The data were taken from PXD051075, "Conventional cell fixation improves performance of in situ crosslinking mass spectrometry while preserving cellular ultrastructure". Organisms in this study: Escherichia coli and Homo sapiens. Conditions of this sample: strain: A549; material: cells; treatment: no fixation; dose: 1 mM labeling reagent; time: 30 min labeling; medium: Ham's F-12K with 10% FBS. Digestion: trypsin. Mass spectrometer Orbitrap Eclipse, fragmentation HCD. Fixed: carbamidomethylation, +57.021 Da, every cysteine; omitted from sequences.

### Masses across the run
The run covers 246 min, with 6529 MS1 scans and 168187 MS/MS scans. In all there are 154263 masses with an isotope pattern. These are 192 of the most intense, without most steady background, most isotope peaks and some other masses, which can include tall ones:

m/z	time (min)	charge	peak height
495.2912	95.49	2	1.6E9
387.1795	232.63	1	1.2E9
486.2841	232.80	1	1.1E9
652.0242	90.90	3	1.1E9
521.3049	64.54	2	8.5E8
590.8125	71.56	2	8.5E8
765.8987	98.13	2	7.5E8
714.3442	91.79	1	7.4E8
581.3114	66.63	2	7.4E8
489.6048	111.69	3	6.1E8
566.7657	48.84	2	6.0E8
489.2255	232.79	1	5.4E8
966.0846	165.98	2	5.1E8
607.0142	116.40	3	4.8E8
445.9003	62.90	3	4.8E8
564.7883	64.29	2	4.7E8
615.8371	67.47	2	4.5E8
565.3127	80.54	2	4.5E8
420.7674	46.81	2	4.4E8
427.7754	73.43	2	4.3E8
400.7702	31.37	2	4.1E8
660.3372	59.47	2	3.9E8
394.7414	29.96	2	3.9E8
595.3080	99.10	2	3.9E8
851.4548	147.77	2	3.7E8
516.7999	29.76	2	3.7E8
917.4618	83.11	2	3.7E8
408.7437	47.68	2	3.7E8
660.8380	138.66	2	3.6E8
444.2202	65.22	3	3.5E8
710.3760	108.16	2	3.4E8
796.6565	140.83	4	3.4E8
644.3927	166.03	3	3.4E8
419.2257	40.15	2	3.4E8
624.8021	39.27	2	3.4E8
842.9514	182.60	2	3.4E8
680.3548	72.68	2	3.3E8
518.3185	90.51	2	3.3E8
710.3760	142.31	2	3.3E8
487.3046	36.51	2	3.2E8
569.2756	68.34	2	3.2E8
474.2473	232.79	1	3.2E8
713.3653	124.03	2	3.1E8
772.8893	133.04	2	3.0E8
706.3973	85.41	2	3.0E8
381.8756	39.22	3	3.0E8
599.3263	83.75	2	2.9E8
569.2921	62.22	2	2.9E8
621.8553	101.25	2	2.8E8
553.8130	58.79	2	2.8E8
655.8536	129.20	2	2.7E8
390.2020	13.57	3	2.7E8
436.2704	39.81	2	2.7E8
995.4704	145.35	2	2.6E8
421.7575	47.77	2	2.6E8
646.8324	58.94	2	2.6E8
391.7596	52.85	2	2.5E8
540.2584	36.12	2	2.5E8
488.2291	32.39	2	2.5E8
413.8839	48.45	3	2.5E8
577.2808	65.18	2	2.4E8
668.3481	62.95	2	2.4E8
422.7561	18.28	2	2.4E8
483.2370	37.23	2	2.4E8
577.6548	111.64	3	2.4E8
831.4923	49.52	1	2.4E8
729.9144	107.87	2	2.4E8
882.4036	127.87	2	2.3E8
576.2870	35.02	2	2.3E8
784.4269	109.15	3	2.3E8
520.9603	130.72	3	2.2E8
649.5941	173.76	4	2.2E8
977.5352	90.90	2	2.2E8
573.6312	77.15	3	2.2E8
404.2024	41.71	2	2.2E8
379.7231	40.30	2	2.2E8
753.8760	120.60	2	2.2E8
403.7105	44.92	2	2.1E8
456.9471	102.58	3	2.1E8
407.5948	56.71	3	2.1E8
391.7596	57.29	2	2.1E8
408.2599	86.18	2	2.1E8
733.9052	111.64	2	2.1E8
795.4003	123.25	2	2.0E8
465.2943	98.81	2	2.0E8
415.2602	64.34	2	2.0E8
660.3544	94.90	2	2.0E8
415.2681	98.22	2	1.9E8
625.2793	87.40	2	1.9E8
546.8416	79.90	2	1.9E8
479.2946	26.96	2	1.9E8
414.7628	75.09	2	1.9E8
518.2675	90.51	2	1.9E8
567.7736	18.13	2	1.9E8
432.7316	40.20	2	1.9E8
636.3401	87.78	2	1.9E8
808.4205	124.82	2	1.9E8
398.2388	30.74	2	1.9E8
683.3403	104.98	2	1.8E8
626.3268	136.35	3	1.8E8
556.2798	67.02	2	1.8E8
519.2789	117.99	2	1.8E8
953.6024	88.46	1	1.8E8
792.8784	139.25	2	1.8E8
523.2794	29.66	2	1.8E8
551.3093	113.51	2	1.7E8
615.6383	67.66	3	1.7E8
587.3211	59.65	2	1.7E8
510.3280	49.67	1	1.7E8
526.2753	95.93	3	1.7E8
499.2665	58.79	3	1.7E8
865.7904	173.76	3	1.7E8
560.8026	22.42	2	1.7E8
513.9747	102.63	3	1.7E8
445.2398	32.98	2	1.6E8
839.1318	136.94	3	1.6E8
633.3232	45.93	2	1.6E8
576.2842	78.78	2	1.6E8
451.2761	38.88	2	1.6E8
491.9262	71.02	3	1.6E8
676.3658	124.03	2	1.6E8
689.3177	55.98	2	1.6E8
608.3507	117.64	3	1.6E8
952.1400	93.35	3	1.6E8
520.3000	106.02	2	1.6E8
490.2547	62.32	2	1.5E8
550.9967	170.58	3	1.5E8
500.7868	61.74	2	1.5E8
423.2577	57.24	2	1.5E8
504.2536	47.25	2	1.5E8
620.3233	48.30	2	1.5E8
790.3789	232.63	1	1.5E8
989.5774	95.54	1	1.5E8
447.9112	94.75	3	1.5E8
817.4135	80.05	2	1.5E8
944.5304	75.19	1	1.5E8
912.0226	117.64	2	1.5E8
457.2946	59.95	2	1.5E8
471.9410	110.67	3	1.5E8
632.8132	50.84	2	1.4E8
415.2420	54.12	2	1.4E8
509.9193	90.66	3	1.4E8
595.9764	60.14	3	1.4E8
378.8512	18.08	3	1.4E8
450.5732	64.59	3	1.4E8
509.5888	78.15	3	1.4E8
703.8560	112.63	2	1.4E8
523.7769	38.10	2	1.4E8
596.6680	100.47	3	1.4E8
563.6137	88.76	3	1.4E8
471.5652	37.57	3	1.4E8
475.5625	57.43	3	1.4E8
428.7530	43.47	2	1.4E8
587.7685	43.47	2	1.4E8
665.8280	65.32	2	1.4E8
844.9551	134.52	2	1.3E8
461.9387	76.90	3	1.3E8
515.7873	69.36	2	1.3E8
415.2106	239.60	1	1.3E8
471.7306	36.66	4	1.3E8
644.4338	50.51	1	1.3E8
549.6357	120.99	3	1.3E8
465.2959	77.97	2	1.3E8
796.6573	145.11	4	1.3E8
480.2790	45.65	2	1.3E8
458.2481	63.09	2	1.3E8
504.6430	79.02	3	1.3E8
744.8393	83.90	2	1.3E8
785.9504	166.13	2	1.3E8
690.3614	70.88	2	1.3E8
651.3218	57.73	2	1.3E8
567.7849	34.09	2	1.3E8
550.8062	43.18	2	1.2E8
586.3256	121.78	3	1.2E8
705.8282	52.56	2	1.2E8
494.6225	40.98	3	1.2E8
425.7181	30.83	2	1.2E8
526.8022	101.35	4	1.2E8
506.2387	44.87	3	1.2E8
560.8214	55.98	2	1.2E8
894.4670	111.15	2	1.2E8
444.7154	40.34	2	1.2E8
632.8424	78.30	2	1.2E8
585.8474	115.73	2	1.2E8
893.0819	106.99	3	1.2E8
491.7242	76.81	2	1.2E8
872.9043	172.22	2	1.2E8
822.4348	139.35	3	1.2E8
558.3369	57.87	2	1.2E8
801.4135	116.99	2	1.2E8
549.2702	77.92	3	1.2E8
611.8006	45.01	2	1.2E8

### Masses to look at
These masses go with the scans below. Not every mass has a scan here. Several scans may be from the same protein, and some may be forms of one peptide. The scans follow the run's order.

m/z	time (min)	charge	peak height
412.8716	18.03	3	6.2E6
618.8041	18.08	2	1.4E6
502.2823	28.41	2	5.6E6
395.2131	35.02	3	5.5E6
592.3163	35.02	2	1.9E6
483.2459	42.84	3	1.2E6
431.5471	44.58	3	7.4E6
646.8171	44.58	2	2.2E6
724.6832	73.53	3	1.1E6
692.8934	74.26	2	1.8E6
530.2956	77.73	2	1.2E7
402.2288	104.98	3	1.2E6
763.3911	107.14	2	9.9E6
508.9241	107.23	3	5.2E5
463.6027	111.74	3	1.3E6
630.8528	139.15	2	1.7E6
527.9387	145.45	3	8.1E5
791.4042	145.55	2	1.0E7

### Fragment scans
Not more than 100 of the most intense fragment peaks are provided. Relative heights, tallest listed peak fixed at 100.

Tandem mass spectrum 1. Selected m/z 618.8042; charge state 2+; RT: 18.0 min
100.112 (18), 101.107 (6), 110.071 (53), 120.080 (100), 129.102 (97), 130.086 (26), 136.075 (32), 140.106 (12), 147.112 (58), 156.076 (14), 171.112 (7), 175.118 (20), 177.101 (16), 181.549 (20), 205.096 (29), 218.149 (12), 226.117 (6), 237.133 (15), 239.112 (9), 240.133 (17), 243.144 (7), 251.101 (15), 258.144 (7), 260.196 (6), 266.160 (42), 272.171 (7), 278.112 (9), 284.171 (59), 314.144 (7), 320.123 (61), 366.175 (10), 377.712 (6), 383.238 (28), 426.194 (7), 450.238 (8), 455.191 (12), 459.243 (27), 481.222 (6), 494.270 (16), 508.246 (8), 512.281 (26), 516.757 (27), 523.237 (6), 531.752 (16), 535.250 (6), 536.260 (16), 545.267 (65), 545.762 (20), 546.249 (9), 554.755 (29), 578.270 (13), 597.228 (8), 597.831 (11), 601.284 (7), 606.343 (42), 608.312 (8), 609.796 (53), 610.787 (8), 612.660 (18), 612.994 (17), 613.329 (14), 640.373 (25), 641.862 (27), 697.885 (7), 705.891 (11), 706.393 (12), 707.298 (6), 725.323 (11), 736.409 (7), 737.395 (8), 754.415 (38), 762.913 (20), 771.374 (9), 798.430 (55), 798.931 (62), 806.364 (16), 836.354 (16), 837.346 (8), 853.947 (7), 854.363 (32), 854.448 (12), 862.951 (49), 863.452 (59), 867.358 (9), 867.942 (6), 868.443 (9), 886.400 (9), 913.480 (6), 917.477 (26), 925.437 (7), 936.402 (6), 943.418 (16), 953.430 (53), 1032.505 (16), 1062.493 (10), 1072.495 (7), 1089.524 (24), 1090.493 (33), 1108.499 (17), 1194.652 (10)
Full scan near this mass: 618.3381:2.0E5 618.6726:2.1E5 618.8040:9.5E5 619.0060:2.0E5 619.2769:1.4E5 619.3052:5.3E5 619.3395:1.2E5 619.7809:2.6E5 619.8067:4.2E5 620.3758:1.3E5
Top candidate: FGDYNKEVHK, probability 0.99
Matched peaks:
101.107	imm K
110.071	imm H
120.080	imm F
129.102	y1-H2O
130.086	y1-NH3
136.075	imm Y
147.112	y1
177.101	a2
205.096	b2
237.133	internal VH
240.133	internal KE-H2O
243.144	internal NK
258.144	internal KE
266.160	y2-H2O
278.112	internal YN
284.171	y2
320.123	b3
366.175	internal EVH
377.712	y6²⁺
383.238	y3
450.238	y7-H2O²⁺
459.243	y7²⁺
494.270	y4-H2O
508.246	y8-NH3²⁺
512.281	y4
516.757	y8²⁺
535.250	internal YNKE
536.260	y9-H2O²⁺
545.267	y9²⁺
597.228	b5
609.796	parent-H2O²⁺
640.373	y5
725.323	b6
736.409	y6-H2O
737.395	y6-NH3
754.415	y6
836.354	b7-H2O
854.363	b7
917.477	y7
925.437	a8
936.402	b8-NH3
953.430	b8
1032.505	y8
1062.493	a9
1089.524	y9
1090.493	b9

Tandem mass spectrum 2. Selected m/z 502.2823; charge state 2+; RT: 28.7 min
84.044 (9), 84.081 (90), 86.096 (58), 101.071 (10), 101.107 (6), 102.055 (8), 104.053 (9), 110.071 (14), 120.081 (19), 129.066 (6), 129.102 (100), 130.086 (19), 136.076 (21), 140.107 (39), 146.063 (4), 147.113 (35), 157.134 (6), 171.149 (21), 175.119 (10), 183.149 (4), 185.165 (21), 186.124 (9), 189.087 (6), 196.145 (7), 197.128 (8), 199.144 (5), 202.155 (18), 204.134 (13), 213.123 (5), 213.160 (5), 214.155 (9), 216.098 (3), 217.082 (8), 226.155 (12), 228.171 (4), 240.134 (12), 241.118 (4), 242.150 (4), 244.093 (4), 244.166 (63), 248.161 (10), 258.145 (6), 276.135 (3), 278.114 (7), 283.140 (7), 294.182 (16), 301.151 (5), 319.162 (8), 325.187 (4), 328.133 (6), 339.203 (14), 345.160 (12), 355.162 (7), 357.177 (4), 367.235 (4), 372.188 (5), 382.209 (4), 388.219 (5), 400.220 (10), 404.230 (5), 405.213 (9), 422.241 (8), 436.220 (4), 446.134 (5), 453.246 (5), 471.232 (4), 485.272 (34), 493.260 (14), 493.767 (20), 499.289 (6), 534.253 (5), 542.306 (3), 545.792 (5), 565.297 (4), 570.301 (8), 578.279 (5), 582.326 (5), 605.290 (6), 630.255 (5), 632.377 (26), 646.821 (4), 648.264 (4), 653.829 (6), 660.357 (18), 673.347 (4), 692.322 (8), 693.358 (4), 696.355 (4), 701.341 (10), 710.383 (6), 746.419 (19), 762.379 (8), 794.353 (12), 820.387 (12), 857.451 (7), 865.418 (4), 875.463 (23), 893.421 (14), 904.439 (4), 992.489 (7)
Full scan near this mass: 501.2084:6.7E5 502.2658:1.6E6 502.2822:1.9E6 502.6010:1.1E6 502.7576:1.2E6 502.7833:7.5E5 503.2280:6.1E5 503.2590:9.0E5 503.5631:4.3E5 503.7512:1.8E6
Top candidate: KENPLQFK, probability 0.99
Matched peaks:
84.044	imm E-H2O
84.081	imm K-NH3
86.096	imm L/I
101.071	imm Q
101.107	a1
102.055	imm E
120.081	imm F
129.102	y1-H2O
130.086	y1-NH3
147.113	y1
240.134	b2-H2O
241.118	b2-NH3
258.145	b2
294.182	y2
325.187	internal NPL
339.203	internal PLQ
355.162	b3-NH3
372.188	b3
404.230	y3-H2O
405.213	y3-NH3
422.241	y3
453.246	internal NPLQ
493.767	parent-NH3²⁺
565.297	b5-NH3
582.326	b5
632.377	y5
693.358	b6-NH3
710.383	b6
746.419	y6
857.451	b7
875.463	y7
Likely also present: RDQAVMISGESGAGK/3 at m/z 502.58, with y2 204.134, b4 471.232, b5 570.301, y7 605.290, y8 692.322, b6 701.341

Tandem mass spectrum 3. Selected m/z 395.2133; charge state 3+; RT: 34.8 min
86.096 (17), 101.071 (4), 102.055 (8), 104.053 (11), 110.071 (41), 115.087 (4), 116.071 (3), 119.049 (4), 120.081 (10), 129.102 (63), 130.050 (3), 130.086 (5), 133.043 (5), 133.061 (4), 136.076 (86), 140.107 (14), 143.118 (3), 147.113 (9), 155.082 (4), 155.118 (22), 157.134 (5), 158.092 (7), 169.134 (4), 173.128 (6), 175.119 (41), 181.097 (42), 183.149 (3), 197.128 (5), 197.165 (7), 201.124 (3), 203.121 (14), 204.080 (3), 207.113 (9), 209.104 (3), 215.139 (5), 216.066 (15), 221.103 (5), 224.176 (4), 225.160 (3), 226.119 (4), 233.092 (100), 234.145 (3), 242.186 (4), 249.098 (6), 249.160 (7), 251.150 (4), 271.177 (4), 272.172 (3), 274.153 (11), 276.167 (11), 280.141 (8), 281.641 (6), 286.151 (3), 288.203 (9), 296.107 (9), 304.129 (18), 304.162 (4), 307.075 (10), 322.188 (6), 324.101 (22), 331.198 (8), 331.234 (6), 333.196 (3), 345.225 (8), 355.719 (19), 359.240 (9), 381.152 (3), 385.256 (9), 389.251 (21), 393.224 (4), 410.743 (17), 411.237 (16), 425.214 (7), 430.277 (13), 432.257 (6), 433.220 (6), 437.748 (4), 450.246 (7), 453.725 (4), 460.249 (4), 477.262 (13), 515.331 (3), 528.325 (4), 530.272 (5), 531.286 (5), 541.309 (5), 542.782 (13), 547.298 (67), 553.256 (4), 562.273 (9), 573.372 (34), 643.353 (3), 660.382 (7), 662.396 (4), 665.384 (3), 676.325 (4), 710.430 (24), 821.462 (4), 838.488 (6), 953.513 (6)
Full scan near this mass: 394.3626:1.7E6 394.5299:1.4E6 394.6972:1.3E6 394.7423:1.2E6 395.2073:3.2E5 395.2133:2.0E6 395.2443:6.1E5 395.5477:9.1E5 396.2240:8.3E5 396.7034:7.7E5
Top candidate: VMDQHK[+56.0262]LTR, probability 0.90
Matched peaks:
86.096	imm L/I
101.071	imm Q
104.053	imm M
110.071	imm H
158.092	y1-NH3
175.119	y1
203.121	a2
276.167	y2
355.719	y5²⁺
381.152	internal DQH
389.251	y3
410.743	y6-H2O²⁺
411.237	y6-NH3²⁺
450.246	internal QHK[+56.0262]
477.262	y7²⁺
542.782	y8²⁺
573.372	y4
710.430	y5
821.462	y6-NH3
838.488	y6
953.513	y7

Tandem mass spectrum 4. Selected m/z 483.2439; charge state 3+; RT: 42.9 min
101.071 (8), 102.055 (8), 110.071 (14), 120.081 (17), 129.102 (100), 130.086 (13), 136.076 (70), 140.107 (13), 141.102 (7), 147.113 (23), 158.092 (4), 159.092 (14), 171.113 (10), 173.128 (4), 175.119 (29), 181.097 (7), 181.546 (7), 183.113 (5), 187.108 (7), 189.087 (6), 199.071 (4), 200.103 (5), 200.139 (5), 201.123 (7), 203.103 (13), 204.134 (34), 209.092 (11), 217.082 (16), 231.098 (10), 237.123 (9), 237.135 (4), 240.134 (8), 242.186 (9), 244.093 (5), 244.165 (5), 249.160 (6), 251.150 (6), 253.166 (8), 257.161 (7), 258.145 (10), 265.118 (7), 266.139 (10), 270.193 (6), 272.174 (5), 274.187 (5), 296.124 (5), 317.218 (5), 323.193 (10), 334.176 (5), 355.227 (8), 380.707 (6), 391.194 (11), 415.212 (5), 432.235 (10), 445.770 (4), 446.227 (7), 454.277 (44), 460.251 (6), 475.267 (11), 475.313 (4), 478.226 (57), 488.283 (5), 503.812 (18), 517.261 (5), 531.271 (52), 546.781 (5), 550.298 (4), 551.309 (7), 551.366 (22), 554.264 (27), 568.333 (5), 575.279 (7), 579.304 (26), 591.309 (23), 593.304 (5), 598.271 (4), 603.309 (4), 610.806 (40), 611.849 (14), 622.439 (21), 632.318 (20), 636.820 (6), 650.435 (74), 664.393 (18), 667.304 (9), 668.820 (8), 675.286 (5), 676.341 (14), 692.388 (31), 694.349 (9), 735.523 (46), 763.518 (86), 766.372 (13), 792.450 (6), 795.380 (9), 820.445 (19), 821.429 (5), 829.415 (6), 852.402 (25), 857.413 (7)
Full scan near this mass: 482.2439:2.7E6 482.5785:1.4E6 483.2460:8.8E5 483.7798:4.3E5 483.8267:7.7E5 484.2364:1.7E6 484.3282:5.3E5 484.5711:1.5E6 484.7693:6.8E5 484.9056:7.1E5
Top candidate: EVHK[+56.0262]SGYLSSER, probability 0.75
Matched peaks:
102.055	a1
110.071	imm H
136.076	imm Y
158.092	y1-NH3
175.119	y1
201.123	a2
391.194	y3
478.226	y4
550.298	b4
591.309	y5
676.341	b6-H2O
694.349	b6
829.415	a7
857.413	b7

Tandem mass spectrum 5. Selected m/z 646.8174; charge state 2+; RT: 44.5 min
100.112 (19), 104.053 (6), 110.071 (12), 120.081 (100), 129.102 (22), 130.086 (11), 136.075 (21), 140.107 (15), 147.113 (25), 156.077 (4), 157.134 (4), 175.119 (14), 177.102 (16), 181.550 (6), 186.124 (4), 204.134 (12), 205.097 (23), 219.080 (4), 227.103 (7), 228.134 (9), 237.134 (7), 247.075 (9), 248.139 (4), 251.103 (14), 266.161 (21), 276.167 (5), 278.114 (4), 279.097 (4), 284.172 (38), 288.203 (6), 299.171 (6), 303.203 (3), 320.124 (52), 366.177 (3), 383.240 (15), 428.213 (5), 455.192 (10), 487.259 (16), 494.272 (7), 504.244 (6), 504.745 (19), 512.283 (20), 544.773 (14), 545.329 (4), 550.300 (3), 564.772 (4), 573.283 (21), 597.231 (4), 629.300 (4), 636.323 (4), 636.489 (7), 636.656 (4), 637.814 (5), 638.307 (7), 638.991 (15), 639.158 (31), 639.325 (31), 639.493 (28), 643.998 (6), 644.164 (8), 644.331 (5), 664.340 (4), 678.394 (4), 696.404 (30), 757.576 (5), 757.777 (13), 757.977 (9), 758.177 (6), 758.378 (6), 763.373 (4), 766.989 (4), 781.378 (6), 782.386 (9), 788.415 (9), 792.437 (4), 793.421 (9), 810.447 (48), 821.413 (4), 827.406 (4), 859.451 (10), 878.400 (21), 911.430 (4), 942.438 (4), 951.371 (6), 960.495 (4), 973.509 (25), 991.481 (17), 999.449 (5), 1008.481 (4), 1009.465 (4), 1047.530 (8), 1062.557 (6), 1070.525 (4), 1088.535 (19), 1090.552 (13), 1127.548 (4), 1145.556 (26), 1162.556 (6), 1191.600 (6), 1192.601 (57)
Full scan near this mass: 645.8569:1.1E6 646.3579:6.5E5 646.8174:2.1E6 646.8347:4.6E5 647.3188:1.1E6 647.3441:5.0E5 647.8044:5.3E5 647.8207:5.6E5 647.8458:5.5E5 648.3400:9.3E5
Against scan 1, the neutral mass is about 56.03 Da heavier. The peaks in common include that scan's b2, b3, b5, y1, y2, y3 and y4. Moved by the same mass, divided by the ion's charge: that scan's b8 to 1009.465, y5 to 696.404, y6 to 810.447, y7 to 973.509, y7²⁺ to 487.259.
Top candidate: FGDYNK[+56.0262]EVHK, probability 0.90
Matched peaks:
110.071	imm H
120.081	imm F
129.102	y1-H2O
130.086	y1-NH3
136.075	imm Y
147.113	y1
177.102	a2
205.097	b2
237.134	internal VH
251.103	internal DY-CO
266.161	y2-H2O
278.114	internal YN
279.097	internal DY
284.172	y2
299.171	internal NK[+56.0262]
320.124	b3
366.177	internal EVH
383.240	y3
428.213	internal NK[+56.0262]E
487.259	y7²⁺
494.272	y4-H2O
512.283	y4
544.773	y8²⁺
550.300	internal K[+56.0262]EVH
564.772	y9-NH3²⁺
573.283	y9²⁺
597.231	b5
637.814	parent-H2O²⁺
638.307	parent-NH3²⁺
678.394	y5-H2O
696.404	y5
792.437	y6-H2O
793.421	y6-NH3
810.447	y6
973.509	y7
1009.465	b8
1070.525	y8-H2O
1088.535	y8
1127.548	y9-H2O
1145.556	y9

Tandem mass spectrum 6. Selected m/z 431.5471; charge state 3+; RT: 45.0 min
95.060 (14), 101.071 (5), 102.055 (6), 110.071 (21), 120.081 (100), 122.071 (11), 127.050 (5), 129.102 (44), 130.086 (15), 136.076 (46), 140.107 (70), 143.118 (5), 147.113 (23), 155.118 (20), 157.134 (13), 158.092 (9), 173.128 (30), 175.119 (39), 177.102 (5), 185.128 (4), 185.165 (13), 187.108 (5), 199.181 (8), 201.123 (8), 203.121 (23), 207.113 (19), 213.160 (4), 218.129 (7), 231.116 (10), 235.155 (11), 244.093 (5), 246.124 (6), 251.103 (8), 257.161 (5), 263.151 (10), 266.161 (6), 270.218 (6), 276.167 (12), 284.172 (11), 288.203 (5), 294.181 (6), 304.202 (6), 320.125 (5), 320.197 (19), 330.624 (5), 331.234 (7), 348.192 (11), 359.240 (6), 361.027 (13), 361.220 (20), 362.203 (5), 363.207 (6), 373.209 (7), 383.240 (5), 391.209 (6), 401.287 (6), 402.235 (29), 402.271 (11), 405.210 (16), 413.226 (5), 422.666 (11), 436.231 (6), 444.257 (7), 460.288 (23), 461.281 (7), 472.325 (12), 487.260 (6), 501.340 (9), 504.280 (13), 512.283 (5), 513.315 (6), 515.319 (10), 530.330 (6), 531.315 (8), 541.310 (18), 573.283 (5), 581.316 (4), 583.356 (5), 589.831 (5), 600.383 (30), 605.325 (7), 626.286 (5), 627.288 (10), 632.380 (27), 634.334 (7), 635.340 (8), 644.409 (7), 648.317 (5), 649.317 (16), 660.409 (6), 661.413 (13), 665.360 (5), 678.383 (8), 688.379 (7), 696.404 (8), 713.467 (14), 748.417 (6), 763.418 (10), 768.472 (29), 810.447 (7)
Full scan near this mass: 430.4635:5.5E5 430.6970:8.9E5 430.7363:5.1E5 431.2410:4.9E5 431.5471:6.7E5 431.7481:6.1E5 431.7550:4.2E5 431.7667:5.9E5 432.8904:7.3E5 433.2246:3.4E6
The same neutral mass as scan 5, at another charge and at about the same time. Shared peaks include scan 5's y1, y2, y3, y4, y5, y6, y7²⁺ and y9²⁺.
Top candidate: FGDYNK[+56.0262]EVHK, probability 0.75
Matched peaks:
102.055	imm E
110.071	imm H
120.081	imm F
129.102	y1-H2O
130.086	y1-NH3
136.076	imm Y
147.113	y1
177.102	a2
266.161	y2-H2O
284.172	y2
320.125	b3
383.240	y3
487.260	y7²⁺
512.283	y4
573.283	y9²⁺
696.404	y5
810.447	y6

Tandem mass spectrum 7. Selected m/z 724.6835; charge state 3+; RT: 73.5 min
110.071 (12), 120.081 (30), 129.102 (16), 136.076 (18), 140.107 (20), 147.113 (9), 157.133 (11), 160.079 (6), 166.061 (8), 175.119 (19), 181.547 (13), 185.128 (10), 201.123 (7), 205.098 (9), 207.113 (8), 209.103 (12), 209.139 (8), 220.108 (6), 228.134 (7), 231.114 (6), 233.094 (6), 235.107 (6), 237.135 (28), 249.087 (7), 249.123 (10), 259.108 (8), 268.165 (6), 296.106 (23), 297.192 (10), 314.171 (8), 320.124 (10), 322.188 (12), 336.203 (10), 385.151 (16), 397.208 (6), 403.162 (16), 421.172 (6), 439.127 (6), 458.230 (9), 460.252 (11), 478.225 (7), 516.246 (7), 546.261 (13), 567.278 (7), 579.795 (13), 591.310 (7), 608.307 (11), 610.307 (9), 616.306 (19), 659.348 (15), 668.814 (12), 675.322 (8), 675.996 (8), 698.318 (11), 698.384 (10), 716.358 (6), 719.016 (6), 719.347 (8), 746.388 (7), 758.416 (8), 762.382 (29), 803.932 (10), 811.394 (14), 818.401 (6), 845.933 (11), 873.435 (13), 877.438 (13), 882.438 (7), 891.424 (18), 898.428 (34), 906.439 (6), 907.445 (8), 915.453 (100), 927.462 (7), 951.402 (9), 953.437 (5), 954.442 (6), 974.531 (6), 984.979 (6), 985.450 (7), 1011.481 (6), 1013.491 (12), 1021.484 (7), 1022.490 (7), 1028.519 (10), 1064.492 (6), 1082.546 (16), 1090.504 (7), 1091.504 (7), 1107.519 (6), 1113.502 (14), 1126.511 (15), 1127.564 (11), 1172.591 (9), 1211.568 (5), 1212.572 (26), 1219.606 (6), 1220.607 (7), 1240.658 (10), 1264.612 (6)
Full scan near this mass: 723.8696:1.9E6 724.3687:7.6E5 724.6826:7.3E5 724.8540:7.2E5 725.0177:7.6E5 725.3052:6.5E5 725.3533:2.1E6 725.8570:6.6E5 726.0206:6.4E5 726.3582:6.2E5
Against scan 1, the neutral mass is about 935.43 Da heavier. The peaks in common include that scan's b2, b3, b8 and b9. Shifted by that mass: scan 1's y1 to 1082.546 (y9 here), y2 to 1219.606 (y10 here).
Top candidate: FGDYNKEVHK[+56.0262]SGYLSSER, probability 0.90
Matched peaks:
110.071	imm H
120.081	imm F
136.076	imm Y
175.119	y1
205.098	b2
320.124	b3
478.225	y4
591.310	y5
610.307	y10²⁺
811.394	y7
891.424	b15²⁺
898.428	y8
953.437	b8
954.442	b8 iso1
1082.546	y9
1090.504	b9
1091.504	b9 iso1
1219.606	y10
1220.607	y10 iso1

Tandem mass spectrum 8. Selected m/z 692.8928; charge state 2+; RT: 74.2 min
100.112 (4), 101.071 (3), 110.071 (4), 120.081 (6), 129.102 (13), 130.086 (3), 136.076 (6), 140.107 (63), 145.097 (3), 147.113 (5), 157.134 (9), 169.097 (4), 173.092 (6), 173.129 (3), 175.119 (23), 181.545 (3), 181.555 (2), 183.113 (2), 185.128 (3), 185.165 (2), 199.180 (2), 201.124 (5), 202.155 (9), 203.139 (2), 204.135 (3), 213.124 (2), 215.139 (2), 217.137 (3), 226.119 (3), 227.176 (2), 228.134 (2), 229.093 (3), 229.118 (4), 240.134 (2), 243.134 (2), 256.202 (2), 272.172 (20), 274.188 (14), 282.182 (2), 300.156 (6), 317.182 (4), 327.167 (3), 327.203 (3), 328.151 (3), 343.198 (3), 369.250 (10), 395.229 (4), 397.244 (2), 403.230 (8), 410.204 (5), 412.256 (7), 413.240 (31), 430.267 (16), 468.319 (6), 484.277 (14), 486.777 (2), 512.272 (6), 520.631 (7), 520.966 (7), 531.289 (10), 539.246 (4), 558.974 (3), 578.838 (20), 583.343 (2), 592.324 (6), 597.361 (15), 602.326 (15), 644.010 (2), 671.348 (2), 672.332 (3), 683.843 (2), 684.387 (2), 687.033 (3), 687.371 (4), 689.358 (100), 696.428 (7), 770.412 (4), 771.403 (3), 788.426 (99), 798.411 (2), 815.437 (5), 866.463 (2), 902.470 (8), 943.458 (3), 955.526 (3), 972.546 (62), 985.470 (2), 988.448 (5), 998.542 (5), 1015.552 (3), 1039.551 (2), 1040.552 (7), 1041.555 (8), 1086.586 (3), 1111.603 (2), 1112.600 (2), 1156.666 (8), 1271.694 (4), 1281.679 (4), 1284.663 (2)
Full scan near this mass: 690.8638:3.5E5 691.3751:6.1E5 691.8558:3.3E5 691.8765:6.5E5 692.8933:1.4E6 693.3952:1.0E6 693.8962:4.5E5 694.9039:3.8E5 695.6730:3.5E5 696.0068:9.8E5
Top candidate: LDK[+56.0262]K[+56.0262]VSAQEVR, probability 0.90
Matched peaks:
101.071	imm Q
175.119	y1
201.124	a2
229.118	b2
274.188	y2
300.156	internal DK[+56.0262]
369.250	internal K[+56.0262]K[+56.0262]
395.229	b3-H2O
403.230	y3
413.240	b3
468.319	internal K[+56.0262]K[+56.0262]V
484.277	internal DK[+56.0262]K[+56.0262]
486.777	y8²⁺
531.289	y4
578.838	y9²⁺
583.343	internal DK[+56.0262]K[+56.0262]V
597.361	b4
602.326	y5
671.348	y6-H2O
672.332	y6-NH3
689.358	y6
696.428	b5
770.412	y7-H2O
771.403	y7-NH3
788.426	y7
955.526	y8-NH3
972.546	y8
1111.603	b9
1112.600	b9 iso1
1156.666	y9
1271.694	y10

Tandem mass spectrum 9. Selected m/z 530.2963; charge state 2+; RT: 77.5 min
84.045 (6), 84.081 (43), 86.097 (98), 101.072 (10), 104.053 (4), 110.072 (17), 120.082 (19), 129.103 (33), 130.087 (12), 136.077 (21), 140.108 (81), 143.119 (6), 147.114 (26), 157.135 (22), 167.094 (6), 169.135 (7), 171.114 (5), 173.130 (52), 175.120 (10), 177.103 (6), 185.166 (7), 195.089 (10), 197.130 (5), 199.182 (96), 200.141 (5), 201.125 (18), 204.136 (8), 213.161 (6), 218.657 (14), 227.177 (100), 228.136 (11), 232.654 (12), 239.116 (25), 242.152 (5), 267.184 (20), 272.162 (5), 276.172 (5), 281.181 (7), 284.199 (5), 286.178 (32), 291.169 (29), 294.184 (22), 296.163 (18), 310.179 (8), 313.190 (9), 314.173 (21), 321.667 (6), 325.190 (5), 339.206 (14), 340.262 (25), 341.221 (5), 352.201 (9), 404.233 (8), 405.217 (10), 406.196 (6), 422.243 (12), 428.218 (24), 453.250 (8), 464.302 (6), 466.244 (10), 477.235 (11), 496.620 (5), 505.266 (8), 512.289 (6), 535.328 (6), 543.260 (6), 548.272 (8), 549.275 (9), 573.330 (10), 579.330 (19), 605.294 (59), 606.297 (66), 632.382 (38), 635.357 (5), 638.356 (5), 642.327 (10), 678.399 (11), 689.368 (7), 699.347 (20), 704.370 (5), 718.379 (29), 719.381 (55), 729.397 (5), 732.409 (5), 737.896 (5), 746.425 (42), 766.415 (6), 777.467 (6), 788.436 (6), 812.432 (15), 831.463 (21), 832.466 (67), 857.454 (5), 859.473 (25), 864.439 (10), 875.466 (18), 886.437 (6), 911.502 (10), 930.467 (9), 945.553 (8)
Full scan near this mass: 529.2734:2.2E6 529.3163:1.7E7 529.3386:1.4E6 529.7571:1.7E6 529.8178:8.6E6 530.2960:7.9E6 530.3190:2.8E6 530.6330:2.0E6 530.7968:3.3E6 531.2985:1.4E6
Relative to scan 2, the neutral mass is about 56.03 Da heavier. Shared peaks include that scan's y1, y2, y3, y5, y6 and y7. Shifted by that mass: scan 2's b2 to 314.173, b3 to 428.218, b5 to 638.356, b6 to 766.415.
Top candidate: K[+56.0262]ENPLQFK, probability 0.85; or [+56.0262]-KENPLQFK, probability 0.05
These differ only in where the modification sits.
Matched peaks, taking the likeliest candidate:
84.045	imm E-H2O
84.081	imm K-NH3
86.097	imm L/I
101.072	imm Q
120.082	imm F
129.103	y1-H2O
130.087	y1-NH3
147.114	y1
157.135	a1
276.172	y2-H2O
286.178	a2
294.184	y2
296.163	b2-H2O
314.173	b2
325.190	internal NPL
339.206	internal PLQ
404.233	y3-H2O
405.217	y3-NH3
422.243	y3
428.218	b3
453.250	internal NPLQ
535.328	y4
632.382	y5
638.356	b5
729.397	y6-NH3
746.425	y6
766.415	b6
857.454	y7-H2O
875.466	y7

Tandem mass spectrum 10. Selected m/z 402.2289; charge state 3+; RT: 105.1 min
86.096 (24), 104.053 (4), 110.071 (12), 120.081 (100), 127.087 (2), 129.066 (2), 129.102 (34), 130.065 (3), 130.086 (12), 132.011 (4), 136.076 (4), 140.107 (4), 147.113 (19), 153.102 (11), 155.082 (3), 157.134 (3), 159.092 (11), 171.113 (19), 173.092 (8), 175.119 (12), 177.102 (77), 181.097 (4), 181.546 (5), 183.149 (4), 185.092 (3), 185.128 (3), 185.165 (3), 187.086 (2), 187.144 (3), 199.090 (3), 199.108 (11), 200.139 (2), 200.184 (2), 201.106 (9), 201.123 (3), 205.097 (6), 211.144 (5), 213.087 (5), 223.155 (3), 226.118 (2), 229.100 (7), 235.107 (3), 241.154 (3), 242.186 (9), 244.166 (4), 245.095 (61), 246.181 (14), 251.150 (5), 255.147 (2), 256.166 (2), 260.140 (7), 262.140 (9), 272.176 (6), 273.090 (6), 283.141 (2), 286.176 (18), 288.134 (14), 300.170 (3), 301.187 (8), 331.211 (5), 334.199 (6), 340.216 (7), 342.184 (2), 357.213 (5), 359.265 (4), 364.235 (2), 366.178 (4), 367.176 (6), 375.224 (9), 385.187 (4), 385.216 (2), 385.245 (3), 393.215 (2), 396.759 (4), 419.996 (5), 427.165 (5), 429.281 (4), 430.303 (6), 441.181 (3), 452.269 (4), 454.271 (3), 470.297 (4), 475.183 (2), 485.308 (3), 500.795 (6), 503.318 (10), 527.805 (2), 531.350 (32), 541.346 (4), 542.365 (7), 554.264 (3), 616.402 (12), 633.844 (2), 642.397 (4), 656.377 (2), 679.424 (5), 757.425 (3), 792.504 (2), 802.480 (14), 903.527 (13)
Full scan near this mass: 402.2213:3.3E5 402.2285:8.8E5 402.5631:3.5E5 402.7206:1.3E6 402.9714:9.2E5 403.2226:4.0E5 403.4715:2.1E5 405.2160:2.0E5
Top candidate: GFPTWLKLDK, probability 0.99
Matched peaks:
86.096	imm L/I
120.081	imm F
129.102	y1-H2O
130.086	y1-NH3
147.113	y1
159.092	imm W
177.102	a2
187.086	b2-H2O
205.097	b2
262.140	y2
334.199	y8³⁺
357.213	y3-H2O
375.224	y3
385.187	b4-H2O
452.269	y7²⁺
470.297	internal LKLD
485.308	y4-H2O
500.795	y8²⁺
503.318	y4
541.346	internal WLKL
616.402	y5
802.480	y6
903.527	y7

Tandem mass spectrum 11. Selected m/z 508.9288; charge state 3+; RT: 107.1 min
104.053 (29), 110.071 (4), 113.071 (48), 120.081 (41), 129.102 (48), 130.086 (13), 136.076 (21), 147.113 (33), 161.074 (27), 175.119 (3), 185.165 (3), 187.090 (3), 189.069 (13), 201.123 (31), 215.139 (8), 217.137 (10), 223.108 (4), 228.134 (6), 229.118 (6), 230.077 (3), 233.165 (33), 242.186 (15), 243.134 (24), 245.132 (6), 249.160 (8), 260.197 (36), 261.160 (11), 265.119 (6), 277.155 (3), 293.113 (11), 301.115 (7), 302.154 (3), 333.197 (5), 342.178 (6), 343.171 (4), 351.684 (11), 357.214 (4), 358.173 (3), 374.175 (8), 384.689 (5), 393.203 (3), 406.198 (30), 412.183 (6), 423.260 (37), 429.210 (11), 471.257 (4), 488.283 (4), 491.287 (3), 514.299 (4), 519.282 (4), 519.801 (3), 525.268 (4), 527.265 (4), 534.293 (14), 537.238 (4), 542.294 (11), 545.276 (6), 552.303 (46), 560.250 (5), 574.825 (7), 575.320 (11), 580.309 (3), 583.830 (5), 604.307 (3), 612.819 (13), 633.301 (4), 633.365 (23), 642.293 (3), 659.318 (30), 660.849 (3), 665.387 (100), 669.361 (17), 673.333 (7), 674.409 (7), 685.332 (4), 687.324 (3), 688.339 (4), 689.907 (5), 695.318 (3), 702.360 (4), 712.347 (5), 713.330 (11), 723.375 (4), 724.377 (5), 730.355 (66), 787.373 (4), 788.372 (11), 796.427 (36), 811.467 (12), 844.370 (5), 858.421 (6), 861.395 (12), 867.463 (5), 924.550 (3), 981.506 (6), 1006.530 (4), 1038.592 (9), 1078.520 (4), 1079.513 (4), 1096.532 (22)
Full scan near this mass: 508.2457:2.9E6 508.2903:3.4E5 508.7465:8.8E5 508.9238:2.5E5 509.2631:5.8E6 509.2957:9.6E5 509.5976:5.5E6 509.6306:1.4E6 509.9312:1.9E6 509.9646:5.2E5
Top candidate: MLK[+56.0262]DNAMLEYLK, probability 0.90
Matched peaks:
104.053	imm M
129.102	y1-H2O
130.086	y1-NH3
136.076	imm Y
147.113	y1
217.137	a2
242.186	y2-H2O
245.132	b2
260.197	y2
301.115	internal DNA
333.197	y5²⁺
374.175	internal MLE
406.198	internal LEY
423.260	y3
519.282	internal LEYL
534.293	y4-H2O
537.238	internal MLEY
552.303	y4
633.301	b10²⁺
665.387	y5
796.427	y6
867.463	y7
981.506	y8
1078.520	y9-H2O
1079.513	y9-NH3
1096.532	y9

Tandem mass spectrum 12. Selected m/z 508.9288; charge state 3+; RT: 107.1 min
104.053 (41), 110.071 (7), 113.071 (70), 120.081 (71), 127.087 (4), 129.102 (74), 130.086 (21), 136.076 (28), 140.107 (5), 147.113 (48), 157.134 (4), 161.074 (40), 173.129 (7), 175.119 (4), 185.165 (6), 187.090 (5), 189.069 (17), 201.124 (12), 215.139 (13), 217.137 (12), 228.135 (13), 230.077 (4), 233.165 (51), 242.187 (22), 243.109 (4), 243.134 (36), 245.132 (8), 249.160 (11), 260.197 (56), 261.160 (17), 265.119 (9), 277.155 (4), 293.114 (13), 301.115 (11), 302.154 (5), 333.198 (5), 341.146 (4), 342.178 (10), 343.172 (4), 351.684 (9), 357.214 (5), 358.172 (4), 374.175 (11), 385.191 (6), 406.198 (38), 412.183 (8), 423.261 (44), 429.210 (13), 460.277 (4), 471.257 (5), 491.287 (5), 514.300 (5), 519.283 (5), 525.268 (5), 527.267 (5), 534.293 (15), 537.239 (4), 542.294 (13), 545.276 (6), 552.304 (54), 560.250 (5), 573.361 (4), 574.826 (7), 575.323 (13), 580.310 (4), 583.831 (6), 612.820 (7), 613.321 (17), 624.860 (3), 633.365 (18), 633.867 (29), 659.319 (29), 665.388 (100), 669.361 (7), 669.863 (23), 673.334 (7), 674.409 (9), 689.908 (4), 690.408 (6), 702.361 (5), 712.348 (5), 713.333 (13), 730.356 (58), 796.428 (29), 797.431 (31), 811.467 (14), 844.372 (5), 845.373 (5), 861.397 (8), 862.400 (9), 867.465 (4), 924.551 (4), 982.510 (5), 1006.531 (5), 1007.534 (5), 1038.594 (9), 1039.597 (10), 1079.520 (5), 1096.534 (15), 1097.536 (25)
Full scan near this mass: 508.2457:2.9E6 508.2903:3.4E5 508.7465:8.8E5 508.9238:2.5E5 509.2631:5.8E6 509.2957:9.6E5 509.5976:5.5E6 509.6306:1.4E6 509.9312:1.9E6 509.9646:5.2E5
The same precursor as scan 11 and at about the same time. Recurring here: that scan's y2, y3, y4, y5, y5²⁺, y6, y7 and y9.
Top candidate: MLK[+56.0262]DNAMLEYLK, probability 0.90
Matched peaks:
104.053	imm M
129.102	y1-H2O
130.086	y1-NH3
136.076	imm Y
147.113	y1
217.137	a2
242.187	y2-H2O
245.132	b2
260.197	y2
301.115	internal DNA
333.198	y5²⁺
374.175	internal MLE
406.198	internal LEY
423.261	y3
519.283	internal LEYL
534.293	y4-H2O
537.239	internal MLEY
552.304	y4
665.388	y5
796.428	y6
867.465	y7
1096.534	y9

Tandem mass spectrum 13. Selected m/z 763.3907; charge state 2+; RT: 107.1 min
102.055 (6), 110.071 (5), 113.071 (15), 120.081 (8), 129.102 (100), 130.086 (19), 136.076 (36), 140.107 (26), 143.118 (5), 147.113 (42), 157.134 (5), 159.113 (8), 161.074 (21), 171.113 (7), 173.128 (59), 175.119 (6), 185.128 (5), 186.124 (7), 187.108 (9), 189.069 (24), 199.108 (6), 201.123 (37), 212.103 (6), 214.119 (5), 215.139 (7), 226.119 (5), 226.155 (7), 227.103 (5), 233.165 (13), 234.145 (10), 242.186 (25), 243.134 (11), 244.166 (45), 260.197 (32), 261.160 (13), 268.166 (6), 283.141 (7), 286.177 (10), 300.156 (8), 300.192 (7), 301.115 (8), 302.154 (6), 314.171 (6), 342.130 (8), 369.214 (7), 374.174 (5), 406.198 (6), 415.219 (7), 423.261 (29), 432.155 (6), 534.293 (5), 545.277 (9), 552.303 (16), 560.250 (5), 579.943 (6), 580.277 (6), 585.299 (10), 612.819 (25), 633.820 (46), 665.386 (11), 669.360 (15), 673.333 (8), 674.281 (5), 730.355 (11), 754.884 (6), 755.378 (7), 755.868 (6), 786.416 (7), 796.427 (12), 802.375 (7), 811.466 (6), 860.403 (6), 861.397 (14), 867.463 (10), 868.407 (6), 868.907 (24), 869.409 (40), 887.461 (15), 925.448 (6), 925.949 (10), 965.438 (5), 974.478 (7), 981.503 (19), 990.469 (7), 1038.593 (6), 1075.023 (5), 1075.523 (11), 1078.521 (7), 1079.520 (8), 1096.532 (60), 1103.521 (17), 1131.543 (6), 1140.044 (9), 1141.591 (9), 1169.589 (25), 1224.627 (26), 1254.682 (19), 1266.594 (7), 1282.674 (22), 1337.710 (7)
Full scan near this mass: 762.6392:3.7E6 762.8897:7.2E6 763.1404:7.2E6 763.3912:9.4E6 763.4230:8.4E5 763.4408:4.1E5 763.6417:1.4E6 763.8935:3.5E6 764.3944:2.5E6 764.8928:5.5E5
Compared with scan 11, this peptide measures about 1.00 Da heavier. Recurring here: that scan's y2, y3, y4, y5, y6, y7, y8 and y9.
Top candidate: GMLKDNAMLEYLK, probability 0.99
Matched peaks:
102.055	imm E
129.102	y1-H2O
130.086	y1-NH3
136.076	imm Y
147.113	y1
161.074	a2
189.069	b2
242.186	y2-H2O
260.197	y2
301.115	internal DNA
302.154	b3
374.174	internal MLE
406.198	internal LEY
423.261	y3
432.155	internal DNAM
534.293	y4-H2O
545.277	b5
552.303	y4
612.819	y10²⁺
665.386	y5
669.360	y11²⁺
730.355	b7
754.884	parent-NH3²⁺
796.427	y6
861.397	b8
867.463	y7
974.478	b9
981.503	y8
1075.523	a10
1078.521	y9-H2O
1079.520	y9-H2O iso1
1096.532	y9
1103.521	b10
1224.627	y10
1266.594	b11
1337.710	y11

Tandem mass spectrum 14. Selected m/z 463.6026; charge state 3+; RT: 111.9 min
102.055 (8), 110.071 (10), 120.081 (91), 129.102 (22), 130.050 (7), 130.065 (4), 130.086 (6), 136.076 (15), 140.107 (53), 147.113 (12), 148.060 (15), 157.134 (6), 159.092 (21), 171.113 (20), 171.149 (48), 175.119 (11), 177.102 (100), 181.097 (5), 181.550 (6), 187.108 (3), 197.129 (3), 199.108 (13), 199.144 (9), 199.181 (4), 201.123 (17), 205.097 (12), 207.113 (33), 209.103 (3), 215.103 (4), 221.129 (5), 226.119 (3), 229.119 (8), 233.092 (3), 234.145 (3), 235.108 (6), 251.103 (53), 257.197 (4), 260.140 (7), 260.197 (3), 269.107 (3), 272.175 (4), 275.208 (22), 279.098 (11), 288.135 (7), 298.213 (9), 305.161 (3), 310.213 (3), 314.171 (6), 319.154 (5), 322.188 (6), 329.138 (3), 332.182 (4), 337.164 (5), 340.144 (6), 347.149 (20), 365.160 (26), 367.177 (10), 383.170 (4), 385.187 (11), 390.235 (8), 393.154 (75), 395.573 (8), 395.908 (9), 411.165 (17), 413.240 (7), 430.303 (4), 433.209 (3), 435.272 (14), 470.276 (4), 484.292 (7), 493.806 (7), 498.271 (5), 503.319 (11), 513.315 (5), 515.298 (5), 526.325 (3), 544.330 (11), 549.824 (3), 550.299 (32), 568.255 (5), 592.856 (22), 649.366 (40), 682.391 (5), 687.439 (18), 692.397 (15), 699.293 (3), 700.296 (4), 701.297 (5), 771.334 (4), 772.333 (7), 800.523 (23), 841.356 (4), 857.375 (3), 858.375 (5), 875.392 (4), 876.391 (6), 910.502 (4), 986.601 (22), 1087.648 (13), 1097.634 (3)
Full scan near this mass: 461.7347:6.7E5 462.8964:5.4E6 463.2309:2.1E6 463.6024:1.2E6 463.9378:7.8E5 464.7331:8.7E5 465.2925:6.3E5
Against scan 10, this peptide measures about 184.12 Da heavier. The peaks in common include that scan's b2 and y1. Shifted by that mass, divided by the ion's charge: that scan's y4 to 687.439 (y5 here), y5 to 800.523 (y6 here), y6 to 986.601 (y7 here), y7 to 1087.648 (y8 here), y7²⁺ to 544.330 (y8²⁺ here).
Top candidate: GFPTWLK[+56.0262]LDKK, probability 0.90
Matched peaks:
120.081	imm F
129.102	y1-H2O
130.086	y1-NH3
147.113	y1
159.092	imm W
177.102	a2
187.108	y3-NH3²⁺
205.097	b2
257.197	y2-H2O
275.208	y2
385.187	b4-H2O
390.235	y3
395.573	y9³⁺
395.908	y9³⁺ iso1
413.240	internal K[+56.0262]LD
484.292	internal WLK[+56.0262]
493.806	y7²⁺
498.271	internal PTWL
503.319	y4
526.325	internal LK[+56.0262]LD
544.330	y8²⁺
592.856	y9²⁺
682.391	internal PTWLK[+56.0262]
687.439	y5
800.523	y6
986.601	y7
1087.648	y8

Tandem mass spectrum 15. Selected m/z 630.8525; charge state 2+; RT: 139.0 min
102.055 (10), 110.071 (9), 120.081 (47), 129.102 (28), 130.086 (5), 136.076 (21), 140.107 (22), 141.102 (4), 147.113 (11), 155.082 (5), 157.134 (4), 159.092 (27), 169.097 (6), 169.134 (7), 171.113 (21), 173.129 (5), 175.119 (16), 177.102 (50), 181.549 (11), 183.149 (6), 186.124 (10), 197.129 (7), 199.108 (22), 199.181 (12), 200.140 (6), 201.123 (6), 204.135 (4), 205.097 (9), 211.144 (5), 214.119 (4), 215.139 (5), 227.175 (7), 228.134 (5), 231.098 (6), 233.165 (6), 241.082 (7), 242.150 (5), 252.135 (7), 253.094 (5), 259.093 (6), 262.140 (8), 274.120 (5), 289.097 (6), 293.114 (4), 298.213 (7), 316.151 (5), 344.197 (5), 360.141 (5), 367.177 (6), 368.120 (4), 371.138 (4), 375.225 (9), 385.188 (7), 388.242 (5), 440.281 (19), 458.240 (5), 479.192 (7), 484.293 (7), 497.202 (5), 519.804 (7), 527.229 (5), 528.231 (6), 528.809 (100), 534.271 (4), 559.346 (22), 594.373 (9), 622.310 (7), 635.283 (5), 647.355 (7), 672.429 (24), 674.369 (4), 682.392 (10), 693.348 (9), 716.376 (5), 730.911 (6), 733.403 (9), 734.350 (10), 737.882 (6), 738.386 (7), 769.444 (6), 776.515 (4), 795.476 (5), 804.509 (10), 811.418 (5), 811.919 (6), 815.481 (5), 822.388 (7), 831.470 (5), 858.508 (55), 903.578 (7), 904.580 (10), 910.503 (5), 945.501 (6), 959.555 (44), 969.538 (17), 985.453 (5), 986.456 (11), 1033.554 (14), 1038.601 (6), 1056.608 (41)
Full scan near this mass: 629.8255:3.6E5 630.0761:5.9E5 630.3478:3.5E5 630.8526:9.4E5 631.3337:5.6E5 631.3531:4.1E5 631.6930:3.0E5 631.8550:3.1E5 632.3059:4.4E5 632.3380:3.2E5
Relative to scan 10, the neutral mass is about 56.03 Da heavier. The peaks in common include that scan's b2, y1, y2 and y3. Shifted by that mass, divided by the ion's charge: scan 10's y4 to 559.346, y5 to 672.429, y6 to 858.508, y7 to 959.555, y8²⁺ to 528.809.
Top candidate: GFPTWLK[+56.0262]LDK, probability 0.90
Matched peaks:
120.081	imm F
129.102	y1-H2O
130.086	y1-NH3
147.113	y1
159.092	imm W
171.113	internal PT-CO
177.102	a2
199.108	internal PT
205.097	b2
262.140	y2
298.213	internal LK[+56.0262]
375.225	y3
385.188	b4-H2O
484.293	internal WLK[+56.0262]
519.804	y8-H2O²⁺
528.809	y8²⁺
559.346	y4
672.429	y5
682.392	internal PTWLK[+56.0262]
795.476	internal PTWLK[+56.0262]L
858.508	y6
959.555	y7
1038.601	y8-H2O
1056.608	y8

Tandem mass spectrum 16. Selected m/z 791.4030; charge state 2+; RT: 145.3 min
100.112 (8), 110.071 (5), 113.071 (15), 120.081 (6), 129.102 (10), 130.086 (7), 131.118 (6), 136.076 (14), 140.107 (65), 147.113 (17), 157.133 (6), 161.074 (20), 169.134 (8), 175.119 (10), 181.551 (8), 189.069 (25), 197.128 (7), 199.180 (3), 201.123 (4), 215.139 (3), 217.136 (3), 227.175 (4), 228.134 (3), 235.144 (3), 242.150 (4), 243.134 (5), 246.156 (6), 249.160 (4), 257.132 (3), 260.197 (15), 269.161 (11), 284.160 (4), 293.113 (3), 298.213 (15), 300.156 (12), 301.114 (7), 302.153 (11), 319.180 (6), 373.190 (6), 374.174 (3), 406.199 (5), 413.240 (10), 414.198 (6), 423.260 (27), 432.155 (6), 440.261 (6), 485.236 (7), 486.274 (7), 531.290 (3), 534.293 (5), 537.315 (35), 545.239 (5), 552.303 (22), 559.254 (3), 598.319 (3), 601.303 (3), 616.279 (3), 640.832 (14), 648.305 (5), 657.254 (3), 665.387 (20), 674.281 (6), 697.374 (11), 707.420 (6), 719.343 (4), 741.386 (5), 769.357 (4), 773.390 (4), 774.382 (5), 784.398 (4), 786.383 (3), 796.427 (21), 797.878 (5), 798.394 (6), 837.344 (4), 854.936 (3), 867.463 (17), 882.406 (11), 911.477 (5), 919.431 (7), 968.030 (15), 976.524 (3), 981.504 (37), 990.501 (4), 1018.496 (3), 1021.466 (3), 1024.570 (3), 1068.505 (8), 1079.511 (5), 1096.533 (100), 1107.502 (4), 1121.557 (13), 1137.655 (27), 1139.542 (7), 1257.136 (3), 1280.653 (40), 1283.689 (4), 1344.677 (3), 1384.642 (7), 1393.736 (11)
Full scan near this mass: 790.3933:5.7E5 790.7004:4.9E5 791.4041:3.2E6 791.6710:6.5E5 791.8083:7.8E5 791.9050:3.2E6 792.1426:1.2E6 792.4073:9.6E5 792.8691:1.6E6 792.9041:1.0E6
Relative to scan 13, this peptide measures about 56.02 Da heavier. Shared peaks include scan 13's y2, y3, y4, y5, y6, y7, y8 and y9. Moved by the same mass, divided by the ion's charge: that scan's b5 to 601.303, b7 to 786.383, y10 to 1280.653, y10²⁺ to 640.832, y11 to 1393.736.
Top candidate: GMLK[+56.0262]DNAMLEYLK, probability 0.90
Matched peaks:
129.102	y1-H2O
130.086	y1-NH3
136.076	imm Y
147.113	y1
161.074	a2
189.069	b2
215.139	internal LE-CO
243.134	internal LE
260.197	y2
293.113	internal EY
298.213	internal LK[+56.0262]
300.156	internal K[+56.0262]D
301.114	internal DNA
302.153	b3
374.174	internal MLE
406.199	internal LEY
413.240	internal LK[+56.0262]D
414.198	internal K[+56.0262]DN
423.260	y3
432.155	internal DNAM
485.236	internal K[+56.0262]DNA
486.274	b4
534.293	y4-H2O
552.303	y4
601.303	b5
640.832	y10²⁺
665.387	y5
697.374	y11²⁺
769.357	b7-NH3
786.383	b7
796.427	y6
867.463	y7
981.504	y8
1079.511	y9-NH3
1096.533	y9
1280.653	y10
1393.736	y11

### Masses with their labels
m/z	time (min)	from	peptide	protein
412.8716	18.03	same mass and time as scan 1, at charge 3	FGDYNKEVHK	EZR
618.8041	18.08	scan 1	FGDYNKEVHK	EZR
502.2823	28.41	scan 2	KENPLQFK	EZR (or a close relative)
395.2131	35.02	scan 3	VMDQHK[+56.0262]LTR	EZR
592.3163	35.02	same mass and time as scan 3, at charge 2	VMDQHK[+56.0262]LTR	EZR
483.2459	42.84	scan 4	EVHK[+56.0262]SGYLSSER (uncertain)	EZR, if the peptide is right
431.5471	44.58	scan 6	FGDYNK[+56.0262]EVHK (uncertain)	EZR, if the peptide is right
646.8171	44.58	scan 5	FGDYNK[+56.0262]EVHK	EZR
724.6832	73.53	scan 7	FGDYNKEVHK[+56.0262]SGYLSSER	EZR
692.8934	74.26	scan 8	LDK[+56.0262]K[+56.0262]VSAQEVR	EZR
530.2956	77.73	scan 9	K[+56.0262]ENPLQFK (site uncertain)	EZR (or a close relative)
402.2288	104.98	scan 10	GFPTWLKLDK	EZR
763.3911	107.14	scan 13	GMLKDNAMLEYLK	EZR
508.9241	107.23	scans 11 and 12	MLK[+56.0262]DNAMLEYLK	EZR
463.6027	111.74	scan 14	GFPTWLK[+56.0262]LDKK	EZR
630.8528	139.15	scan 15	GFPTWLK[+56.0262]LDK	EZR
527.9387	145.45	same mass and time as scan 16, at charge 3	GMLK[+56.0262]DNAMLEYLK	EZR
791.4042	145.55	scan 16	GMLK[+56.0262]DNAMLEYLK	EZR

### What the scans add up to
- Scans 1, 2, 3, 5, 7, 8, 9, 10, 11, 12, 13, 14, 15 and 16: 9 peptides of Ezrin (EZR, P15311). These scans cover residues 54-79, 134-151, 157-165 and 181-193 of its 586 residues. 1 of the peptides could also come from a close relative. Scans 4 and 6 may belong here too.